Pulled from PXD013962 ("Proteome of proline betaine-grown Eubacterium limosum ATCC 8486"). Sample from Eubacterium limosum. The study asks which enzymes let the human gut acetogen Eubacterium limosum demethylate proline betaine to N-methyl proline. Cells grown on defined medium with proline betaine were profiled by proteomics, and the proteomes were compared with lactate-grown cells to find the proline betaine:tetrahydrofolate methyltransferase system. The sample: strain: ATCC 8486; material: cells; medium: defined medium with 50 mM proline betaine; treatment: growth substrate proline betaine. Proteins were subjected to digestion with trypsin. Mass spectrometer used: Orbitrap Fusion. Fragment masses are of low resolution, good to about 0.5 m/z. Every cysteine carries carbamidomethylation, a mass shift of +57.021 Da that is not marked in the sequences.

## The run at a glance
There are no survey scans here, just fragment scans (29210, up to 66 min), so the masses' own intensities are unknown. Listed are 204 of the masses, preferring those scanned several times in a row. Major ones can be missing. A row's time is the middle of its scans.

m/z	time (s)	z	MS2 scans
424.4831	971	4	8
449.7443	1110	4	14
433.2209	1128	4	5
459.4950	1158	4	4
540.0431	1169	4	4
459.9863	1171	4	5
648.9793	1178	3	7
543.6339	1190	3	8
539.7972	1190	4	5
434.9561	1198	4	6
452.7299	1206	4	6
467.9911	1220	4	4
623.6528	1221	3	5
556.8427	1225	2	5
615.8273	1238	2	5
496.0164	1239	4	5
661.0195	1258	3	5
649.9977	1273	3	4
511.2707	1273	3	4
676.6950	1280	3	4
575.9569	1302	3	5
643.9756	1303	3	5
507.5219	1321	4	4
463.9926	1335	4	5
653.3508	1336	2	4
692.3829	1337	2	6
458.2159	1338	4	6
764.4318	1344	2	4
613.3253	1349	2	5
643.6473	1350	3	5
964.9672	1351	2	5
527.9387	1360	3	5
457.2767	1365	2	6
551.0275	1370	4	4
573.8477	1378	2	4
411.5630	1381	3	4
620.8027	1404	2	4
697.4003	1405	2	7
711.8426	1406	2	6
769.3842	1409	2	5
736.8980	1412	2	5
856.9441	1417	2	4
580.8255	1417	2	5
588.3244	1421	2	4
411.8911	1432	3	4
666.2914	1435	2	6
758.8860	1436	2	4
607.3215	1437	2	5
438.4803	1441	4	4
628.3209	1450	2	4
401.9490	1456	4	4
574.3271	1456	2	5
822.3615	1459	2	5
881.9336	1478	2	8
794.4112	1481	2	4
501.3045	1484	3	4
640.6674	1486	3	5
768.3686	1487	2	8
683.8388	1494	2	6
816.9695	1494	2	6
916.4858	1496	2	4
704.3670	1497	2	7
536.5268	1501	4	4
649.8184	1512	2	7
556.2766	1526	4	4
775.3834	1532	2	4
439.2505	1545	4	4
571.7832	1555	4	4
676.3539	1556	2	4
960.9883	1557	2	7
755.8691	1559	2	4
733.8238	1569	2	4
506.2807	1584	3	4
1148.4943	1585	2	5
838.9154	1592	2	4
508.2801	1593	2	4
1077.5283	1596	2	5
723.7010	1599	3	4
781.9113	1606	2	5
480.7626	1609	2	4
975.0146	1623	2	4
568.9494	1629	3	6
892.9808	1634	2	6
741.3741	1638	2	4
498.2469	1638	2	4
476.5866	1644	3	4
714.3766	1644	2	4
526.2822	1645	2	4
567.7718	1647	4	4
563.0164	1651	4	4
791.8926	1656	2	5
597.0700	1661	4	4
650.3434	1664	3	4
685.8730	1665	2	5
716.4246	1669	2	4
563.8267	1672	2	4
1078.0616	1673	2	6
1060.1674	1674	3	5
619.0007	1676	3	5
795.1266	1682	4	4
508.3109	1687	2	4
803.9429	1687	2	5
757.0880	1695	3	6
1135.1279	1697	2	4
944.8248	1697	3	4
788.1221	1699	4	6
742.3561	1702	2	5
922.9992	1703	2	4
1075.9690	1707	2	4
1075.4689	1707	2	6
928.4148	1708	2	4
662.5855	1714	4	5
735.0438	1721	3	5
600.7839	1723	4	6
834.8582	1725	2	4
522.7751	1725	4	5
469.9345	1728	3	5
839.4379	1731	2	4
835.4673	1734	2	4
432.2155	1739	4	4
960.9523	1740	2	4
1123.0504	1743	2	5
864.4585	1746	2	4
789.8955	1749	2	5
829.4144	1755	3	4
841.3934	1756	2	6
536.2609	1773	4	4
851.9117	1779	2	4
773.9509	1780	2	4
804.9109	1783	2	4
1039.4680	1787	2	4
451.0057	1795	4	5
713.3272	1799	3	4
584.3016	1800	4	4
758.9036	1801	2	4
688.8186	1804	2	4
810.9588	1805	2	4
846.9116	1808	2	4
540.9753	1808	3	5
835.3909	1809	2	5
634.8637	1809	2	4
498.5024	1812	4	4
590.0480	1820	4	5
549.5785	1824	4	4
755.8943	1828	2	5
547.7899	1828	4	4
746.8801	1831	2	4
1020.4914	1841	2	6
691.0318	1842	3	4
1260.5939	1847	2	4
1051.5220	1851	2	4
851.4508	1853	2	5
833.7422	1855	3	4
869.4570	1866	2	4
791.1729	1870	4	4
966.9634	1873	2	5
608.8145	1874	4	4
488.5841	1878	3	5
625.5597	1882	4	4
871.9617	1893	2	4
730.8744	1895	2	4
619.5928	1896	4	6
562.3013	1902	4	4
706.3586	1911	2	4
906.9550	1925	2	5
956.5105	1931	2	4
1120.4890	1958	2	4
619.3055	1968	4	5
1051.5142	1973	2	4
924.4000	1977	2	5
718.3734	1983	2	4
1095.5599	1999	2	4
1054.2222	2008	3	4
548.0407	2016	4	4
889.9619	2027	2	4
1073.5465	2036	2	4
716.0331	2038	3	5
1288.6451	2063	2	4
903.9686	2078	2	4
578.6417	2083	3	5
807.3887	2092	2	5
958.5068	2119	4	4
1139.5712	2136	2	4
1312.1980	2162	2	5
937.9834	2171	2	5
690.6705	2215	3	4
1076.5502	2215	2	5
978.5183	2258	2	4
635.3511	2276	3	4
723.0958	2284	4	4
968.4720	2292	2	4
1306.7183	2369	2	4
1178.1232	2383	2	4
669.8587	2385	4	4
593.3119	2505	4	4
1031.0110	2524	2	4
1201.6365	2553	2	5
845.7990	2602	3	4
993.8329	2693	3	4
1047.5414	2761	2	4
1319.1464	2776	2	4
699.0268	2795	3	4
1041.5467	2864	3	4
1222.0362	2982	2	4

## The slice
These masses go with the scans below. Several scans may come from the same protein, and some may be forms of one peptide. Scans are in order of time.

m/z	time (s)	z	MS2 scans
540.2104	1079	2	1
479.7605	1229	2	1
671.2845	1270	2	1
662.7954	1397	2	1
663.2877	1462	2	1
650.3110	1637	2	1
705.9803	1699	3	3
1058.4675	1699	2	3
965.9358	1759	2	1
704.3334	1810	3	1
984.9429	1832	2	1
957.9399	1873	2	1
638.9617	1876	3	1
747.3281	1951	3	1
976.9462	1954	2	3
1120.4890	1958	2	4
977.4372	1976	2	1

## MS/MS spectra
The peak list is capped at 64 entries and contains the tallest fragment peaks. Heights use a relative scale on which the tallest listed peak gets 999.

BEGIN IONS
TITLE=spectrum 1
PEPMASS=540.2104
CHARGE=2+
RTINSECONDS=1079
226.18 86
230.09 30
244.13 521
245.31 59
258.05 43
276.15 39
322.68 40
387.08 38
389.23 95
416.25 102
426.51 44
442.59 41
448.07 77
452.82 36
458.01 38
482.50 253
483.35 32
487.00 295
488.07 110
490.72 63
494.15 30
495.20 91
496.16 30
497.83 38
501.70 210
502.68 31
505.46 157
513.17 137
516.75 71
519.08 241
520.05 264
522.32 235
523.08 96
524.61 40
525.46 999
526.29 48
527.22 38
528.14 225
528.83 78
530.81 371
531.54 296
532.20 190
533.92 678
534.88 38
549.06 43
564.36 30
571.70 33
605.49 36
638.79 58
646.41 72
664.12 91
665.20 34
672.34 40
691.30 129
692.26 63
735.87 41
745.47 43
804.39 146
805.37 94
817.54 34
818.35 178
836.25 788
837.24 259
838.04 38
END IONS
Hits:
1. CDLCDGDPK, near certain
Explained peaks: {"244.13": "y_2", "416.25": "y_4", "691.30": "y_6", "804.39": "y_7", "276.15": "b_2", "389.23": "b_3", "664.12": "b_5", "836.25": "b_7", "226.18": "y_2-18", "258.05": "b_2-18", "818.35": "b_7-18", "530.81": "p-18^2+", "665.20": "b_5 isotope", "692.26": "y_6 isotope", "805.37": "y_7 isotope", "837.24": "b_7 isotope"}

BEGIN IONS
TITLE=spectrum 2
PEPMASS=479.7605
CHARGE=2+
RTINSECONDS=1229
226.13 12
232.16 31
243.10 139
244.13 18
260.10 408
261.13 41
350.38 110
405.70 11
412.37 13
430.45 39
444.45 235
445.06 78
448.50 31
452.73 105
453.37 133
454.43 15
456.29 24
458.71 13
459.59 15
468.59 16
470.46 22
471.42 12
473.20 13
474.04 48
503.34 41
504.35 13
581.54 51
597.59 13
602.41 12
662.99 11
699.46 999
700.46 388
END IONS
Hits:
1. VCPVGAISR, near certain
Explained peaks: {"503.34": "y_5", "699.46": "y_7", "350.38": "y_7^2+", "430.45": "y_8^2+", "260.10": "b_2", "456.29": "b_4", "232.16": "a_2", "243.10": "b_2-17 or y_5-18^2+", "504.35": "y_5 isotope", "700.46": "y_7 isotope"}

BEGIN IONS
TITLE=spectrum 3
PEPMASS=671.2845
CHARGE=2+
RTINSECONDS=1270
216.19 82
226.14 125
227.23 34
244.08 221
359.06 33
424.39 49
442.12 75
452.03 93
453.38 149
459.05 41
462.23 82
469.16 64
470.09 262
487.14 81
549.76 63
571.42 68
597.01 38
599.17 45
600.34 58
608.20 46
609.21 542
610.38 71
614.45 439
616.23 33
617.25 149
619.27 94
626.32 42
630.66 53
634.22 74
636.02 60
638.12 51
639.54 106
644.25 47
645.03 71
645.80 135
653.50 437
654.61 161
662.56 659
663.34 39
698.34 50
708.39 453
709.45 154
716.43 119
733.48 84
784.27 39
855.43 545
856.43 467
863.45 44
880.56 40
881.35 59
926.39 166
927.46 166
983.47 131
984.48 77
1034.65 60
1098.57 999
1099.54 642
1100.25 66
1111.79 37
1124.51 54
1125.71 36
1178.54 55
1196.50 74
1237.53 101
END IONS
Hits:
1. NEN[+0.9840]GAFVM[+15.9949]DEAK, near certain
Explained peaks: {"462.23": "y_4", "609.21": "y_5", "708.39": "y_6", "855.43": "y_7", "926.39": "y_8", "983.47": "y_9", "1098.57": "y_10", "549.76": "y_10^2+", "614.45": "y_11^2+", "244.08": "b_2", "359.06": "b_3", "487.14": "b_5", "634.22": "b_6", "733.48": "b_7", "1124.51": "b_10", "226.14": "b_2-18", "469.16": "b_5-18", "470.09": "b_5-17", "616.23": "b_6-18", "617.25": "b_6-17", "863.45": "b_8-17", "1178.54": "b_11-17", "216.19": "a_2", "662.56": "p-18^2+", "610.38": "y_5 isotope", "709.45": "y_6 isotope", "984.48": "y_9 isotope", "1099.54": "y_10 isotope", "1125.71": "b_10 isotope"}

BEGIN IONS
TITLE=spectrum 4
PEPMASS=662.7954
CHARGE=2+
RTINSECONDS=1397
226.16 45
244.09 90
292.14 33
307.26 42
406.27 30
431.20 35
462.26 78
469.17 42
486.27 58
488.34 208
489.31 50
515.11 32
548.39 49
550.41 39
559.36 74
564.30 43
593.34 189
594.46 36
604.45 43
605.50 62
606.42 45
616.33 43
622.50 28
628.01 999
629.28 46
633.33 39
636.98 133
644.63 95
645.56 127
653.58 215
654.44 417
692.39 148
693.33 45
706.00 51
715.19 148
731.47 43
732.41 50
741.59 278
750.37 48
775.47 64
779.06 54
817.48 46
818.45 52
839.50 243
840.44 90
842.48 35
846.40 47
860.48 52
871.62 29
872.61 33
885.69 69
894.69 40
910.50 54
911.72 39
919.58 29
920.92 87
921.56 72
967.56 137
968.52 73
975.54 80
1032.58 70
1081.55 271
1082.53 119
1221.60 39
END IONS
Relative to scan 3, the neutral mass is about 16.98 Da lighter. The peaks in common include scan 3's b_2 and y_4. Moved by the same mass: that scan's y_10 to 1081.55.
Hits:
1. NENGAFVMDEAK, near certain
Explained peaks: {"462.26": "y_4", "593.34": "y_5", "692.39": "y_6", "839.50": "y_7", "910.50": "y_8", "967.56": "y_9", "1081.55": "y_10", "244.09": "b_2", "486.27": "b_5", "633.33": "b_6", "732.41": "b_7", "226.16": "b_2-18", "469.17": "b_5-17", "616.33": "b_6-17", "846.40": "b_8-17", "594.46": "y_5 isotope", "693.33": "y_6 isotope", "840.44": "y_7 isotope", "968.52": "y_9 isotope", "1082.53": "y_10 isotope"}

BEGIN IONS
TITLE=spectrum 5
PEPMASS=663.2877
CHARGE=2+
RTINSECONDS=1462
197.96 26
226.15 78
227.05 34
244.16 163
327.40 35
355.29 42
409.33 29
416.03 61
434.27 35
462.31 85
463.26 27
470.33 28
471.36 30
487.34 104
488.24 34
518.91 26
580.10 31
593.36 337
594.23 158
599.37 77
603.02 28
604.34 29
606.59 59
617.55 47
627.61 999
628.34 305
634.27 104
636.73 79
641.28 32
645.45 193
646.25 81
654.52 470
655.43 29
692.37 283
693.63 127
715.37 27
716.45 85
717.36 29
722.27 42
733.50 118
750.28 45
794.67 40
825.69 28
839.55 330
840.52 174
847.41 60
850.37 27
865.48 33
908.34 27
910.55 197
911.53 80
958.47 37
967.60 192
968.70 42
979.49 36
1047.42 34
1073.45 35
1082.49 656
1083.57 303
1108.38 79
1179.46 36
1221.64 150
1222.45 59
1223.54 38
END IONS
Compared with scan 4, this peptide measures about 0.98 Da heavier. Shared peaks include scan 4's b_2, y_4, y_5, y_6, y_7, y_8 and y_9.
Hits:
1. NEN[+0.9840]GAFVMDEAK, near certain
Explained peaks: {"462.31": "y_4", "593.36": "y_5", "692.37": "y_6", "839.55": "y_7", "910.55": "y_8", "967.60": "y_9", "1082.49": "y_10", "244.16": "b_2", "416.03": "b_4", "487.34": "b_5", "634.27": "b_6", "733.50": "b_7", "979.49": "b_9", "1108.38": "b_10", "1179.46": "b_11", "226.15": "b_2-18", "470.33": "b_5-17", "715.37": "b_7-18", "716.45": "b_7-17", "847.41": "b_8-17", "654.52": "p-18^2+", "463.26": "y_4 isotope", "488.24": "b_5 isotope", "594.23": "y_5 isotope", "717.36": "b_7-17 isotope", "840.52": "y_7 isotope", "911.53": "y_8 isotope", "968.70": "y_9 isotope", "1083.57": "y_10 isotope"}

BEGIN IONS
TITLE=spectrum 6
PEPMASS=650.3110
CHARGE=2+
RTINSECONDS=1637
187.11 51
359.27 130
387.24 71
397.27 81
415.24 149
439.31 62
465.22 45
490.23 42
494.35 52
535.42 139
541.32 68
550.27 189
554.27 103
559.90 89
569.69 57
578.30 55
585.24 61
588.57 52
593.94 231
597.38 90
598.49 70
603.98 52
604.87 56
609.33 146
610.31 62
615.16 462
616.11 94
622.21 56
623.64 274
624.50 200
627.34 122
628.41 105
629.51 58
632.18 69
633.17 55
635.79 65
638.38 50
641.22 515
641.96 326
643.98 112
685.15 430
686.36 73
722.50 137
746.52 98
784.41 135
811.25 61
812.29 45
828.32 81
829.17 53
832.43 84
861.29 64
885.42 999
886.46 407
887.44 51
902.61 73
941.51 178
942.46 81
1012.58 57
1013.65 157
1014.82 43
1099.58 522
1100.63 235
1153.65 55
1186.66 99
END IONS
Hits:
1. LSN[+0.9840]VTVMDYEK, near certain
Explained peaks: {"439.31": "y_3", "554.27": "y_4", "685.15": "y_5", "784.41": "y_6", "885.42": "y_7", "1099.58": "y_9", "550.27": "y_9^2+", "1186.66": "y_10", "593.94": "y_10^2+", "415.24": "b_4", "746.52": "b_7", "861.29": "b_8", "1153.65": "b_10", "541.32": "y_9-18^2+", "397.27": "b_4-18", "597.38": "b_6-18", "387.24": "a_4", "641.22": "p-18^2+", "886.46": "y_7 isotope", "1100.63": "y_9 isotope"}

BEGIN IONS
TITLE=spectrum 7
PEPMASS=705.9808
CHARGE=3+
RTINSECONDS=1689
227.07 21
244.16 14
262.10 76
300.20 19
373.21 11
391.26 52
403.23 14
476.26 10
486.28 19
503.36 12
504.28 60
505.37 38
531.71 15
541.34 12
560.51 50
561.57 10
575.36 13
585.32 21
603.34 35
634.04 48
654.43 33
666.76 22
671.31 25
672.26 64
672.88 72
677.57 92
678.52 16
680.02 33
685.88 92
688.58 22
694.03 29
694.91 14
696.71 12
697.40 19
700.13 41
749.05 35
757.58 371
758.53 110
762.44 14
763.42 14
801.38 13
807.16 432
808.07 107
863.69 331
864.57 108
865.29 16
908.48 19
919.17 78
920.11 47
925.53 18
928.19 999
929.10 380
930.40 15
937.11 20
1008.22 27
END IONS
Hits:
1. TCELVCSFGHYQEFNPK, near certain
Explained peaks: {"560.51": "y_9^2+", "634.04": "y_10^2+", "677.57": "y_11^2+", "757.58": "y_12^2+", "807.16": "y_13^2+", "863.69": "y_14^2+", "928.19": "y_15^2+", "1008.22": "y_16^2+", "262.10": "b_2", "391.26": "b_3", "504.28": "b_4", "603.34": "b_5", "937.11": "b_15^2+", "919.17": "y_15-18^2+", "585.32": "b_5-18", "700.13": "p-18^3+"}

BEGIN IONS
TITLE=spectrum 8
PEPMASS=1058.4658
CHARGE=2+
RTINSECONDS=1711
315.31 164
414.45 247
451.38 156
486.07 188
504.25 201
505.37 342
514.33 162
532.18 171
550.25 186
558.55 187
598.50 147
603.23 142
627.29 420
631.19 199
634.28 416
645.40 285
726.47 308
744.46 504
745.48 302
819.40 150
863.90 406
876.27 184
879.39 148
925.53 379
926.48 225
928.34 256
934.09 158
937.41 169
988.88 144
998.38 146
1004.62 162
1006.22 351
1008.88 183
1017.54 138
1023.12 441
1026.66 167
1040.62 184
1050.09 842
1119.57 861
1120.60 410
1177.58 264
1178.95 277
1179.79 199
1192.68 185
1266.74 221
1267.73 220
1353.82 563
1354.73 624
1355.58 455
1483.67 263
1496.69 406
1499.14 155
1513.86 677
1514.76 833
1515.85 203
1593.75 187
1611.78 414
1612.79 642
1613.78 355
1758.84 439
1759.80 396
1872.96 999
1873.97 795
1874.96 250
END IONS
Same neutral mass as scan 7, in a different charge state and at about the same time. The peaks in common include that scan's b_4, b_5 and y_14^2+.
Hits:
1. TCELVCSFGHYQEFNPK, near certain
Explained peaks: {"505.37": "y_4", "634.28": "y_5", "925.53": "y_7", "532.18": "y_8^2+", "1119.57": "y_9", "1266.74": "y_10", "1353.82": "y_11", "1513.86": "y_12", "1612.79": "y_13", "863.90": "y_14^2+", "504.25": "b_4", "603.23": "b_5", "1354.73": "b_11", "1611.78": "b_13", "1758.84": "b_14", "1872.96": "b_15", "1593.75": "b_13-18", "926.48": "y_7 isotope", "1120.60": "y_9 isotope", "1267.73": "y_10 isotope", "1355.58": "b_11 isotope", "1613.78": "y_13 isotope", "1759.80": "b_14 isotope", "1873.97": "b_15 isotope"}

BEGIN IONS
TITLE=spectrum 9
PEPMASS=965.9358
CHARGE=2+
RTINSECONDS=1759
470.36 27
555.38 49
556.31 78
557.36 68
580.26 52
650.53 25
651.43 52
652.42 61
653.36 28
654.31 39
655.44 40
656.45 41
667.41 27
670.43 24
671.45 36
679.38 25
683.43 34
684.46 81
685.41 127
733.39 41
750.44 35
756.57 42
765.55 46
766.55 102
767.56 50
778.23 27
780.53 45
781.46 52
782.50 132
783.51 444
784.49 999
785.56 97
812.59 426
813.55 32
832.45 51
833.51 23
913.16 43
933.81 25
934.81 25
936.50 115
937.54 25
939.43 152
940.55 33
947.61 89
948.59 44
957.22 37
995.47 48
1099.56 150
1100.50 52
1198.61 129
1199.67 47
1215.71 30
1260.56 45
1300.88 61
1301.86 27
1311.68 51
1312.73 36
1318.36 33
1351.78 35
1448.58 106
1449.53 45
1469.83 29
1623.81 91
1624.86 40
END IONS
Hits:
1. FCPSGAIVYGEAVEM[+15.9949]ER, near certain
Explained peaks: {"580.26": "y_4", "679.38": "y_5", "750.44": "y_6", "936.50": "y_8", "1099.56": "y_9", "1198.61": "y_10", "1311.68": "y_11", "656.45": "y_11^2+", "1623.81": "y_15", "812.59": "y_15^2+", "832.45": "b_8", "995.47": "b_9", "1351.78": "b_13", "833.51": "b_8 isotope", "937.54": "y_8 isotope", "1100.50": "y_9 isotope", "1199.67": "y_10 isotope", "1312.73": "y_11 isotope", "1624.86": "y_15 isotope"}

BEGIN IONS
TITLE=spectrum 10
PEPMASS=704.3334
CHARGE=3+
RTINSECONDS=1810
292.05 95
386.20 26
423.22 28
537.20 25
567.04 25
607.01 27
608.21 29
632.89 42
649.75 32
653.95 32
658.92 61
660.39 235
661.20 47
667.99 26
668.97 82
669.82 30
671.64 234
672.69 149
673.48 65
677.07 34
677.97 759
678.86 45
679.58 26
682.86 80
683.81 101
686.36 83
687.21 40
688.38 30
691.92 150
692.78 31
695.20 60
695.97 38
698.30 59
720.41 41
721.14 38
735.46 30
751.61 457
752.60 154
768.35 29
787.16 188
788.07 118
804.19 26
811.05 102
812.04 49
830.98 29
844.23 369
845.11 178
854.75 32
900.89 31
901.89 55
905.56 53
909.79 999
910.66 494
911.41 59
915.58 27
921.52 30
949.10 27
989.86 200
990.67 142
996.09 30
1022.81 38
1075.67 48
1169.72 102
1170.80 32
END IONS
Hits:
1. MCMNACPLGNISFN[+0.9840]PVKR with an M+1 precursor, long shot
2. MCMNACPLGN[+0.9840]ISFNPVKR with an M+1 precursor, long shot
3. MCMNACPLGNISFNPVKR with an M+2 precursor, long shot
Deamidation and a 13C precursor both add about 1 Da.
Explained peaks (top candidate): {"1075.67": "y_9", "671.64": "y_12^2+", "751.61": "y_13^2+", "844.23": "y_15^2+", "909.79": "y_16^2+", "989.86": "y_17^2+", "660.39": "y_17^3+", "292.05": "b_2", "423.22": "b_3", "537.20": "b_4", "608.21": "b_5", "768.35": "b_6"}

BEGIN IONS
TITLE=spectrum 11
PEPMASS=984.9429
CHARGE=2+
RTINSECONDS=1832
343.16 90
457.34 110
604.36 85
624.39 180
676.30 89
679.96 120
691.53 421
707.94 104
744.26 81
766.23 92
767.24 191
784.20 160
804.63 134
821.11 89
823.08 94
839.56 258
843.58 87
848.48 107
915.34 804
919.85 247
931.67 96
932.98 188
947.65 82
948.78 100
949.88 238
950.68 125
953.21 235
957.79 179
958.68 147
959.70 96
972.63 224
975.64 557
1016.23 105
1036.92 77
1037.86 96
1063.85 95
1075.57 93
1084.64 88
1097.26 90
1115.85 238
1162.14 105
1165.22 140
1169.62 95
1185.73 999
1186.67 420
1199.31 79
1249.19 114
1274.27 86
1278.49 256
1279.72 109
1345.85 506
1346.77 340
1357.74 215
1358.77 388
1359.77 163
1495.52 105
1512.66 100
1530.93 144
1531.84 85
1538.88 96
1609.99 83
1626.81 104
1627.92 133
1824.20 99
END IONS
Hits:
1. MCM[+15.9949]NACPLGNISFNPVK, very likely
Explained peaks: {"457.34": "y_4", "604.36": "y_5", "691.53": "y_6", "804.63": "y_7", "975.64": "y_9", "1185.73": "y_11", "1345.85": "y_12", "1530.93": "y_14", "839.56": "y_15^2+", "624.39": "b_5", "784.20": "b_6", "1278.49": "b_11", "1512.66": "b_13", "1626.81": "b_14", "767.24": "b_6-17", "766.23": "b_6-18 or y_14^2+", "1186.67": "y_11 isotope", "1346.77": "y_12 isotope", "1531.84": "y_14 isotope"}

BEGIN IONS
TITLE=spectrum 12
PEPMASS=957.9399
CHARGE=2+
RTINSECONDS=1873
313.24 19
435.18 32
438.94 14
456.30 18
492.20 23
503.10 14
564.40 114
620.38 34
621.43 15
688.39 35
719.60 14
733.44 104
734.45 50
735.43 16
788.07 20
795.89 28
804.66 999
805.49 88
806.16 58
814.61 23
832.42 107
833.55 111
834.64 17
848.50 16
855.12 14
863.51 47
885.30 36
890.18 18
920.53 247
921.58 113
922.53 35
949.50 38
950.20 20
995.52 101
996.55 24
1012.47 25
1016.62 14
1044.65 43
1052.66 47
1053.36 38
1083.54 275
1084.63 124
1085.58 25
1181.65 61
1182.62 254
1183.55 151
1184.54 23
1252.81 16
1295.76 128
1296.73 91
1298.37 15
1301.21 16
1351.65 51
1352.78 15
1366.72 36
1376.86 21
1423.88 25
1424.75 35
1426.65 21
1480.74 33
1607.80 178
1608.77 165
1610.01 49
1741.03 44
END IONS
Compared with scan 9, this peptide measures about 15.99 Da lighter. The peaks in common include that scan's b_8, b_9 and b_13. Moved by the same mass: that scan's y_4 to 564.40, y_6 to 734.45, y_8 to 920.53, y_9 to 1083.54, y_10 to 1182.62.
Hits:
1. FCPSGAIVYGEAVEMER, near certain
Explained peaks: {"435.18": "y_3", "564.40": "y_4", "734.45": "y_6", "863.51": "y_7", "920.53": "y_8", "1083.54": "y_9", "1182.62": "y_10", "1295.76": "y_11", "1366.72": "y_12", "1423.88": "y_13", "1607.80": "y_15", "804.66": "y_15^2+", "492.20": "b_4", "620.38": "b_6", "733.44": "b_7", "832.42": "b_8", "995.52": "b_9", "1052.66": "b_10", "1181.65": "b_11", "1351.65": "b_13", "1480.74": "b_14", "1741.03": "b_16", "814.61": "b_8-18", "621.43": "b_6 isotope", "735.43": "y_6 isotope", "921.58": "y_8 isotope", "996.55": "b_9 isotope", "1084.63": "y_9 isotope", "1183.55": "y_10 isotope", "1296.73": "y_11 isotope", "1352.78": "b_13 isotope", "1608.77": "y_15 isotope"}

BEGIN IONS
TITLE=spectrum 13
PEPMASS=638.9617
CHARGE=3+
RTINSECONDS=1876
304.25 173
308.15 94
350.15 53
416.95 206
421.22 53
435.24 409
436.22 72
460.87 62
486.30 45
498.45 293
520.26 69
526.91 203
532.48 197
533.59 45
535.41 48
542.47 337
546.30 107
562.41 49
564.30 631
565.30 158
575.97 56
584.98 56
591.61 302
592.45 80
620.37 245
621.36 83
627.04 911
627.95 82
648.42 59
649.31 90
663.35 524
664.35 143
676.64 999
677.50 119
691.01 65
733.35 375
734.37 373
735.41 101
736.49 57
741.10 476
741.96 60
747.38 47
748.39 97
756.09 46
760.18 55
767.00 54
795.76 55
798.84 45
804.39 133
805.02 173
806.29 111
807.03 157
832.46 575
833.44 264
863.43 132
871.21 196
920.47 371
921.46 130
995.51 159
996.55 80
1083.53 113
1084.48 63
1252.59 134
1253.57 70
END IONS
The same neutral mass as scan 12, in a different charge state and at about the same time. The peaks in common include that scan's b_9, y_3, y_4, y_6, y_7, y_8, y_9 and y_15^2+.
Hits:
1. FCPSGAIVYGEAVEMER, near certain
Explained peaks: {"304.25": "y_2", "435.24": "y_3", "564.30": "y_4", "663.35": "y_5", "734.37": "y_6", "863.43": "y_7", "920.47": "y_8", "460.87": "y_8^2+", "1083.53": "y_9", "542.47": "y_9^2+", "648.42": "y_11^2+", "756.09": "y_14^2+", "804.39": "y_15^2+", "308.15": "b_2", "620.37": "b_6", "733.35": "b_7", "832.46": "b_8", "416.95": "b_8^2+", "995.51": "b_9", "498.45": "b_9^2+", "526.91": "b_10^2+", "1252.59": "b_12", "627.04": "b_12^2+", "676.64": "b_13^2+", "741.10": "b_14^2+", "806.29": "b_15^2+", "871.21": "b_16^2+", "546.30": "y_4-18", "591.61": "b_11^2+ or y_10^2+", "436.22": "y_3 isotope", "565.30": "y_4 isotope", "621.36": "b_6 isotope", "664.35": "y_5 isotope", "735.41": "y_6 isotope", "833.44": "b_8 isotope", "921.46": "y_8 isotope", "996.55": "b_9 isotope", "1084.48": "y_9 isotope", "1253.57": "b_12 isotope"}

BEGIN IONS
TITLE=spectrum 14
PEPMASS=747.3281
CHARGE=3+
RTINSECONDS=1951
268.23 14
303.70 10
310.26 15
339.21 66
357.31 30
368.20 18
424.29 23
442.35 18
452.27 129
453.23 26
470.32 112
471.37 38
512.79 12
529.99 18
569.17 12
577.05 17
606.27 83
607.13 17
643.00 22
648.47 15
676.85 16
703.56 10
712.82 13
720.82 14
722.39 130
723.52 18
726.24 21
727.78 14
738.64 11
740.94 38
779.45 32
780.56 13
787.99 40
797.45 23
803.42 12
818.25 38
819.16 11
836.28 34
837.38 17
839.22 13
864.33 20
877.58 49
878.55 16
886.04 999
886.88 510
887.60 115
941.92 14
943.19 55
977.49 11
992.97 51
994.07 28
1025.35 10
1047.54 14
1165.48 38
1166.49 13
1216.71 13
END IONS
Hits:
1. AAITIPVMCMQCEEPACMK, near certain
Explained peaks: {"606.27": "y_5", "864.33": "y_7", "722.39": "y_11^2+", "787.99": "y_12^2+", "886.04": "y_14^2+", "992.97": "y_16^2+", "357.31": "b_4", "470.32": "b_5", "797.45": "b_8", "339.21": "b_4-18", "452.27": "b_5-18", "453.23": "b_5-18 isotope", "471.37": "b_5 isotope", "607.13": "y_5 isotope"}

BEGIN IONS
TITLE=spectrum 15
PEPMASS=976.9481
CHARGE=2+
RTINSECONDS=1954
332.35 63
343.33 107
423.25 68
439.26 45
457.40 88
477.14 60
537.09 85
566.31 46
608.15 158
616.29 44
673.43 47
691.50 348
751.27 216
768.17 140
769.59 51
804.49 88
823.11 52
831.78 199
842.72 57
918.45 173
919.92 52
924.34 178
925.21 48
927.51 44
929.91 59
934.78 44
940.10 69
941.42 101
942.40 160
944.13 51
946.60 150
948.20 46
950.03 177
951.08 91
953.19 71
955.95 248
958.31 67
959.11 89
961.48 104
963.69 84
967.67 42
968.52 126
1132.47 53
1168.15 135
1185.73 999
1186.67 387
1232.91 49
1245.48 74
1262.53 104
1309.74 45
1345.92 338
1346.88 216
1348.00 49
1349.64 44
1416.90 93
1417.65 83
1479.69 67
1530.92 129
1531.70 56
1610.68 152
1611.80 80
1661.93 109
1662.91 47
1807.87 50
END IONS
Against scan 11, this peptide measures about 15.99 Da lighter. Recurring here: scan 11's y_4, y_6, y_7, y_11, y_12 and y_14. Shifted by that mass, divided by the ion's charge: that scan's b_5 to 608.15, b_6 to 768.17, b_11 to 1262.53, b_14 to 1610.68, y_15^2+ to 831.78.
Hits:
1. MCMNACPLGNISFNPVK, near certain
Explained peaks: {"343.33": "y_3", "457.40": "y_4", "691.50": "y_6", "804.49": "y_7", "918.45": "y_8", "1185.73": "y_11", "1345.92": "y_12", "1416.90": "y_13", "1530.92": "y_14", "1661.93": "y_15", "831.78": "y_15^2+", "423.25": "b_3", "537.09": "b_4", "608.15": "b_5", "768.17": "b_6", "1262.53": "b_11", "1349.64": "b_12", "1610.68": "b_14", "439.26": "y_4-18", "751.27": "b_6-17", "961.48": "b_8-17", "1132.47": "b_10-17", "1245.48": "b_11-17", "1479.69": "b_13-17", "1186.67": "y_11 isotope", "1346.88": "y_12 isotope", "1611.80": "b_14 isotope", "1662.91": "y_15 isotope"}

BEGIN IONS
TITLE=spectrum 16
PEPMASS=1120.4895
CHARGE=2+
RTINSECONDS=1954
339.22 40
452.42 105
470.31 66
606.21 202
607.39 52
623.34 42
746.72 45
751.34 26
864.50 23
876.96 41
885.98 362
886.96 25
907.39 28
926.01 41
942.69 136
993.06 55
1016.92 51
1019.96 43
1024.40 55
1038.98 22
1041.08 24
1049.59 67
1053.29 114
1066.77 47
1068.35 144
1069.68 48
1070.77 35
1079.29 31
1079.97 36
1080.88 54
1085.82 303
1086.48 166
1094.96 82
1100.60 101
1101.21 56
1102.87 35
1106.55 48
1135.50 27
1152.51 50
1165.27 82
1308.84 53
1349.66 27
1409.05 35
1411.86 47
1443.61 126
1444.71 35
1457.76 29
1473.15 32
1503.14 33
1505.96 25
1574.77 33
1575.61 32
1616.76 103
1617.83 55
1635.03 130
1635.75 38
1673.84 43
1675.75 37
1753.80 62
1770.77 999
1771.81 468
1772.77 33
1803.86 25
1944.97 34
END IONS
Same neutral mass as scan 14, at another charge and at about the same time. The peaks in common include that scan's b_5, y_5, y_7, y_14^2+ and y_16^2+.
Hits:
1. AAITIPVMCMQCEEPACMK, near certain
Explained peaks: {"606.21": "y_5", "864.50": "y_7", "1024.40": "y_8", "1152.51": "y_9", "1443.61": "y_11", "1770.77": "y_14", "885.98": "y_14^2+", "942.69": "y_15^2+", "993.06": "y_16^2+", "1049.59": "y_17^2+", "470.31": "b_5", "1135.50": "y_9-17", "1753.80": "y_14-17", "339.22": "b_4-18", "452.42": "b_5-18", "1616.76": "b_14-18", "1944.97": "b_17-18", "607.39": "y_5 isotope", "1444.71": "y_11 isotope", "1771.81": "y_14 isotope"}

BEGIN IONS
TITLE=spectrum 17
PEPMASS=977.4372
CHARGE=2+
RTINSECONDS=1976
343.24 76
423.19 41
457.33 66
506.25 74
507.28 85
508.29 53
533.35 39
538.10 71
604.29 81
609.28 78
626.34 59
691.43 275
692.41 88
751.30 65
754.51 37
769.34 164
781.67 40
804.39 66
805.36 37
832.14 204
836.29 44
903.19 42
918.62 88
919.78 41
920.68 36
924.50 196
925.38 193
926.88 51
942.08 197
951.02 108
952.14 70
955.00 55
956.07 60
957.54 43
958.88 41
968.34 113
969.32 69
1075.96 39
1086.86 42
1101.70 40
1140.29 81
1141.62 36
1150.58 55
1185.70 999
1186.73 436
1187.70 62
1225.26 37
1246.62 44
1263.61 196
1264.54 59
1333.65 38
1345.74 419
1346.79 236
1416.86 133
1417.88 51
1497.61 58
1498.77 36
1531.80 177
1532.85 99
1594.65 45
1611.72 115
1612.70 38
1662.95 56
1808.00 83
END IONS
Relative to scan 15, the neutral mass is about 0.98 Da heavier. The peaks in common include scan 15's y_4, y_6, y_7, y_8, y_11, y_12, y_13 and y_15^2+.
Hits:
1. MCMN[+0.9840]ACPLGNISFNPVK, near certain
Explained peaks: {"343.24": "y_3", "457.33": "y_4", "604.29": "y_5", "691.43": "y_6", "804.39": "y_7", "918.62": "y_8", "1185.70": "y_11", "1345.74": "y_12", "1416.86": "y_13", "1531.80": "y_14", "1662.95": "y_15", "832.14": "y_15^2+", "423.19": "b_3", "538.10": "b_4", "609.28": "b_5", "769.34": "b_6", "1150.58": "b_10", "1263.61": "b_11", "1497.61": "b_13", "1611.72": "b_14", "1808.00": "b_16", "957.54": "y_9-18", "751.30": "b_6-18", "1246.62": "b_11-17", "1333.65": "b_12-17", "1594.65": "b_14-17", "968.34": "p-18^2+", "692.41": "y_6 isotope", "805.36": "y_7 isotope", "919.78": "y_8 isotope", "1186.73": "y_11 isotope", "1264.54": "b_11 isotope", "1346.79": "y_12 isotope", "1417.88": "y_13 isotope", "1498.77": "b_13 isotope", "1532.85": "y_14 isotope", "1612.70": "b_14 isotope"}

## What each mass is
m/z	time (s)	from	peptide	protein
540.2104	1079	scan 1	CDLCDGDPK	4Fe-4S ferredoxin (A0AAC9QWD8)
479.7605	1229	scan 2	VCPVGAISR	4Fe-4S ferredoxin (A0AAC9QWD8)
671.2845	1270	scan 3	NEN[+0.9840]GAFVM[+15.9949]DEAK	4Fe-4S ferredoxin (A0AAC9QWD8)
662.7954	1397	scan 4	NENGAFVMDEAK	4Fe-4S ferredoxin (A0AAC9QWD8)
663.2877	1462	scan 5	NEN[+0.9840]GAFVMDEAK	4Fe-4S ferredoxin (A0AAC9QWD8)
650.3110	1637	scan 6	LSN[+0.9840]VTVMDYEK	4Fe-4S ferredoxin (A0AAC9QWD8)
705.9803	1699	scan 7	TCELVCSFGHYQEFNPK	4Fe-4S ferredoxin (A0AAC9QWD8)
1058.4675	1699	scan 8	TCELVCSFGHYQEFNPK	4Fe-4S ferredoxin (A0AAC9QWD8)
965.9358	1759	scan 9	FCPSGAIVYGEAVEM[+15.9949]ER	4Fe-4S ferredoxin (A0AAC9QWD8)
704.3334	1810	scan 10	MCMNACPLGNISFN[+0.9840]PVKR with an M+1 precursor (only a guess)	4Fe-4S ferredoxin (A0AAC9QWD8), if the peptide is right
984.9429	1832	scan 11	MCM[+15.9949]NACPLGNISFNPVK	4Fe-4S ferredoxin (A0AAC9QWD8)
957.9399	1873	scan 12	FCPSGAIVYGEAVEMER	4Fe-4S ferredoxin (A0AAC9QWD8)
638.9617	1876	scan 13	FCPSGAIVYGEAVEMER	4Fe-4S ferredoxin (A0AAC9QWD8)
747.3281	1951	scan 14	AAITIPVMCMQCEEPACMK	4Fe-4S ferredoxin (A0AAC9QWD8)
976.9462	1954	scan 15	MCMNACPLGNISFNPVK	4Fe-4S ferredoxin (A0AAC9QWD8)
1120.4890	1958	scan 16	AAITIPVMCMQCEEPACMK	4Fe-4S ferredoxin (A0AAC9QWD8)
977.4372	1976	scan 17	MCMN[+0.9840]ACPLGNISFNPVK	4Fe-4S ferredoxin (A0AAC9QWD8)

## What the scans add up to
- Scans 1, 2, 3, 4, 5, 6, 7, 8, 9, 11, 12, 13, 14, 15, 16 and 17: 8 peptides of 4Fe-4S ferredoxin (B2M23_16020, A0AAC9QWD8). These scans cover residues 17-84, 90-106, 112-120 and 124-140 of its 156 residues. Scan 10 may belong here too.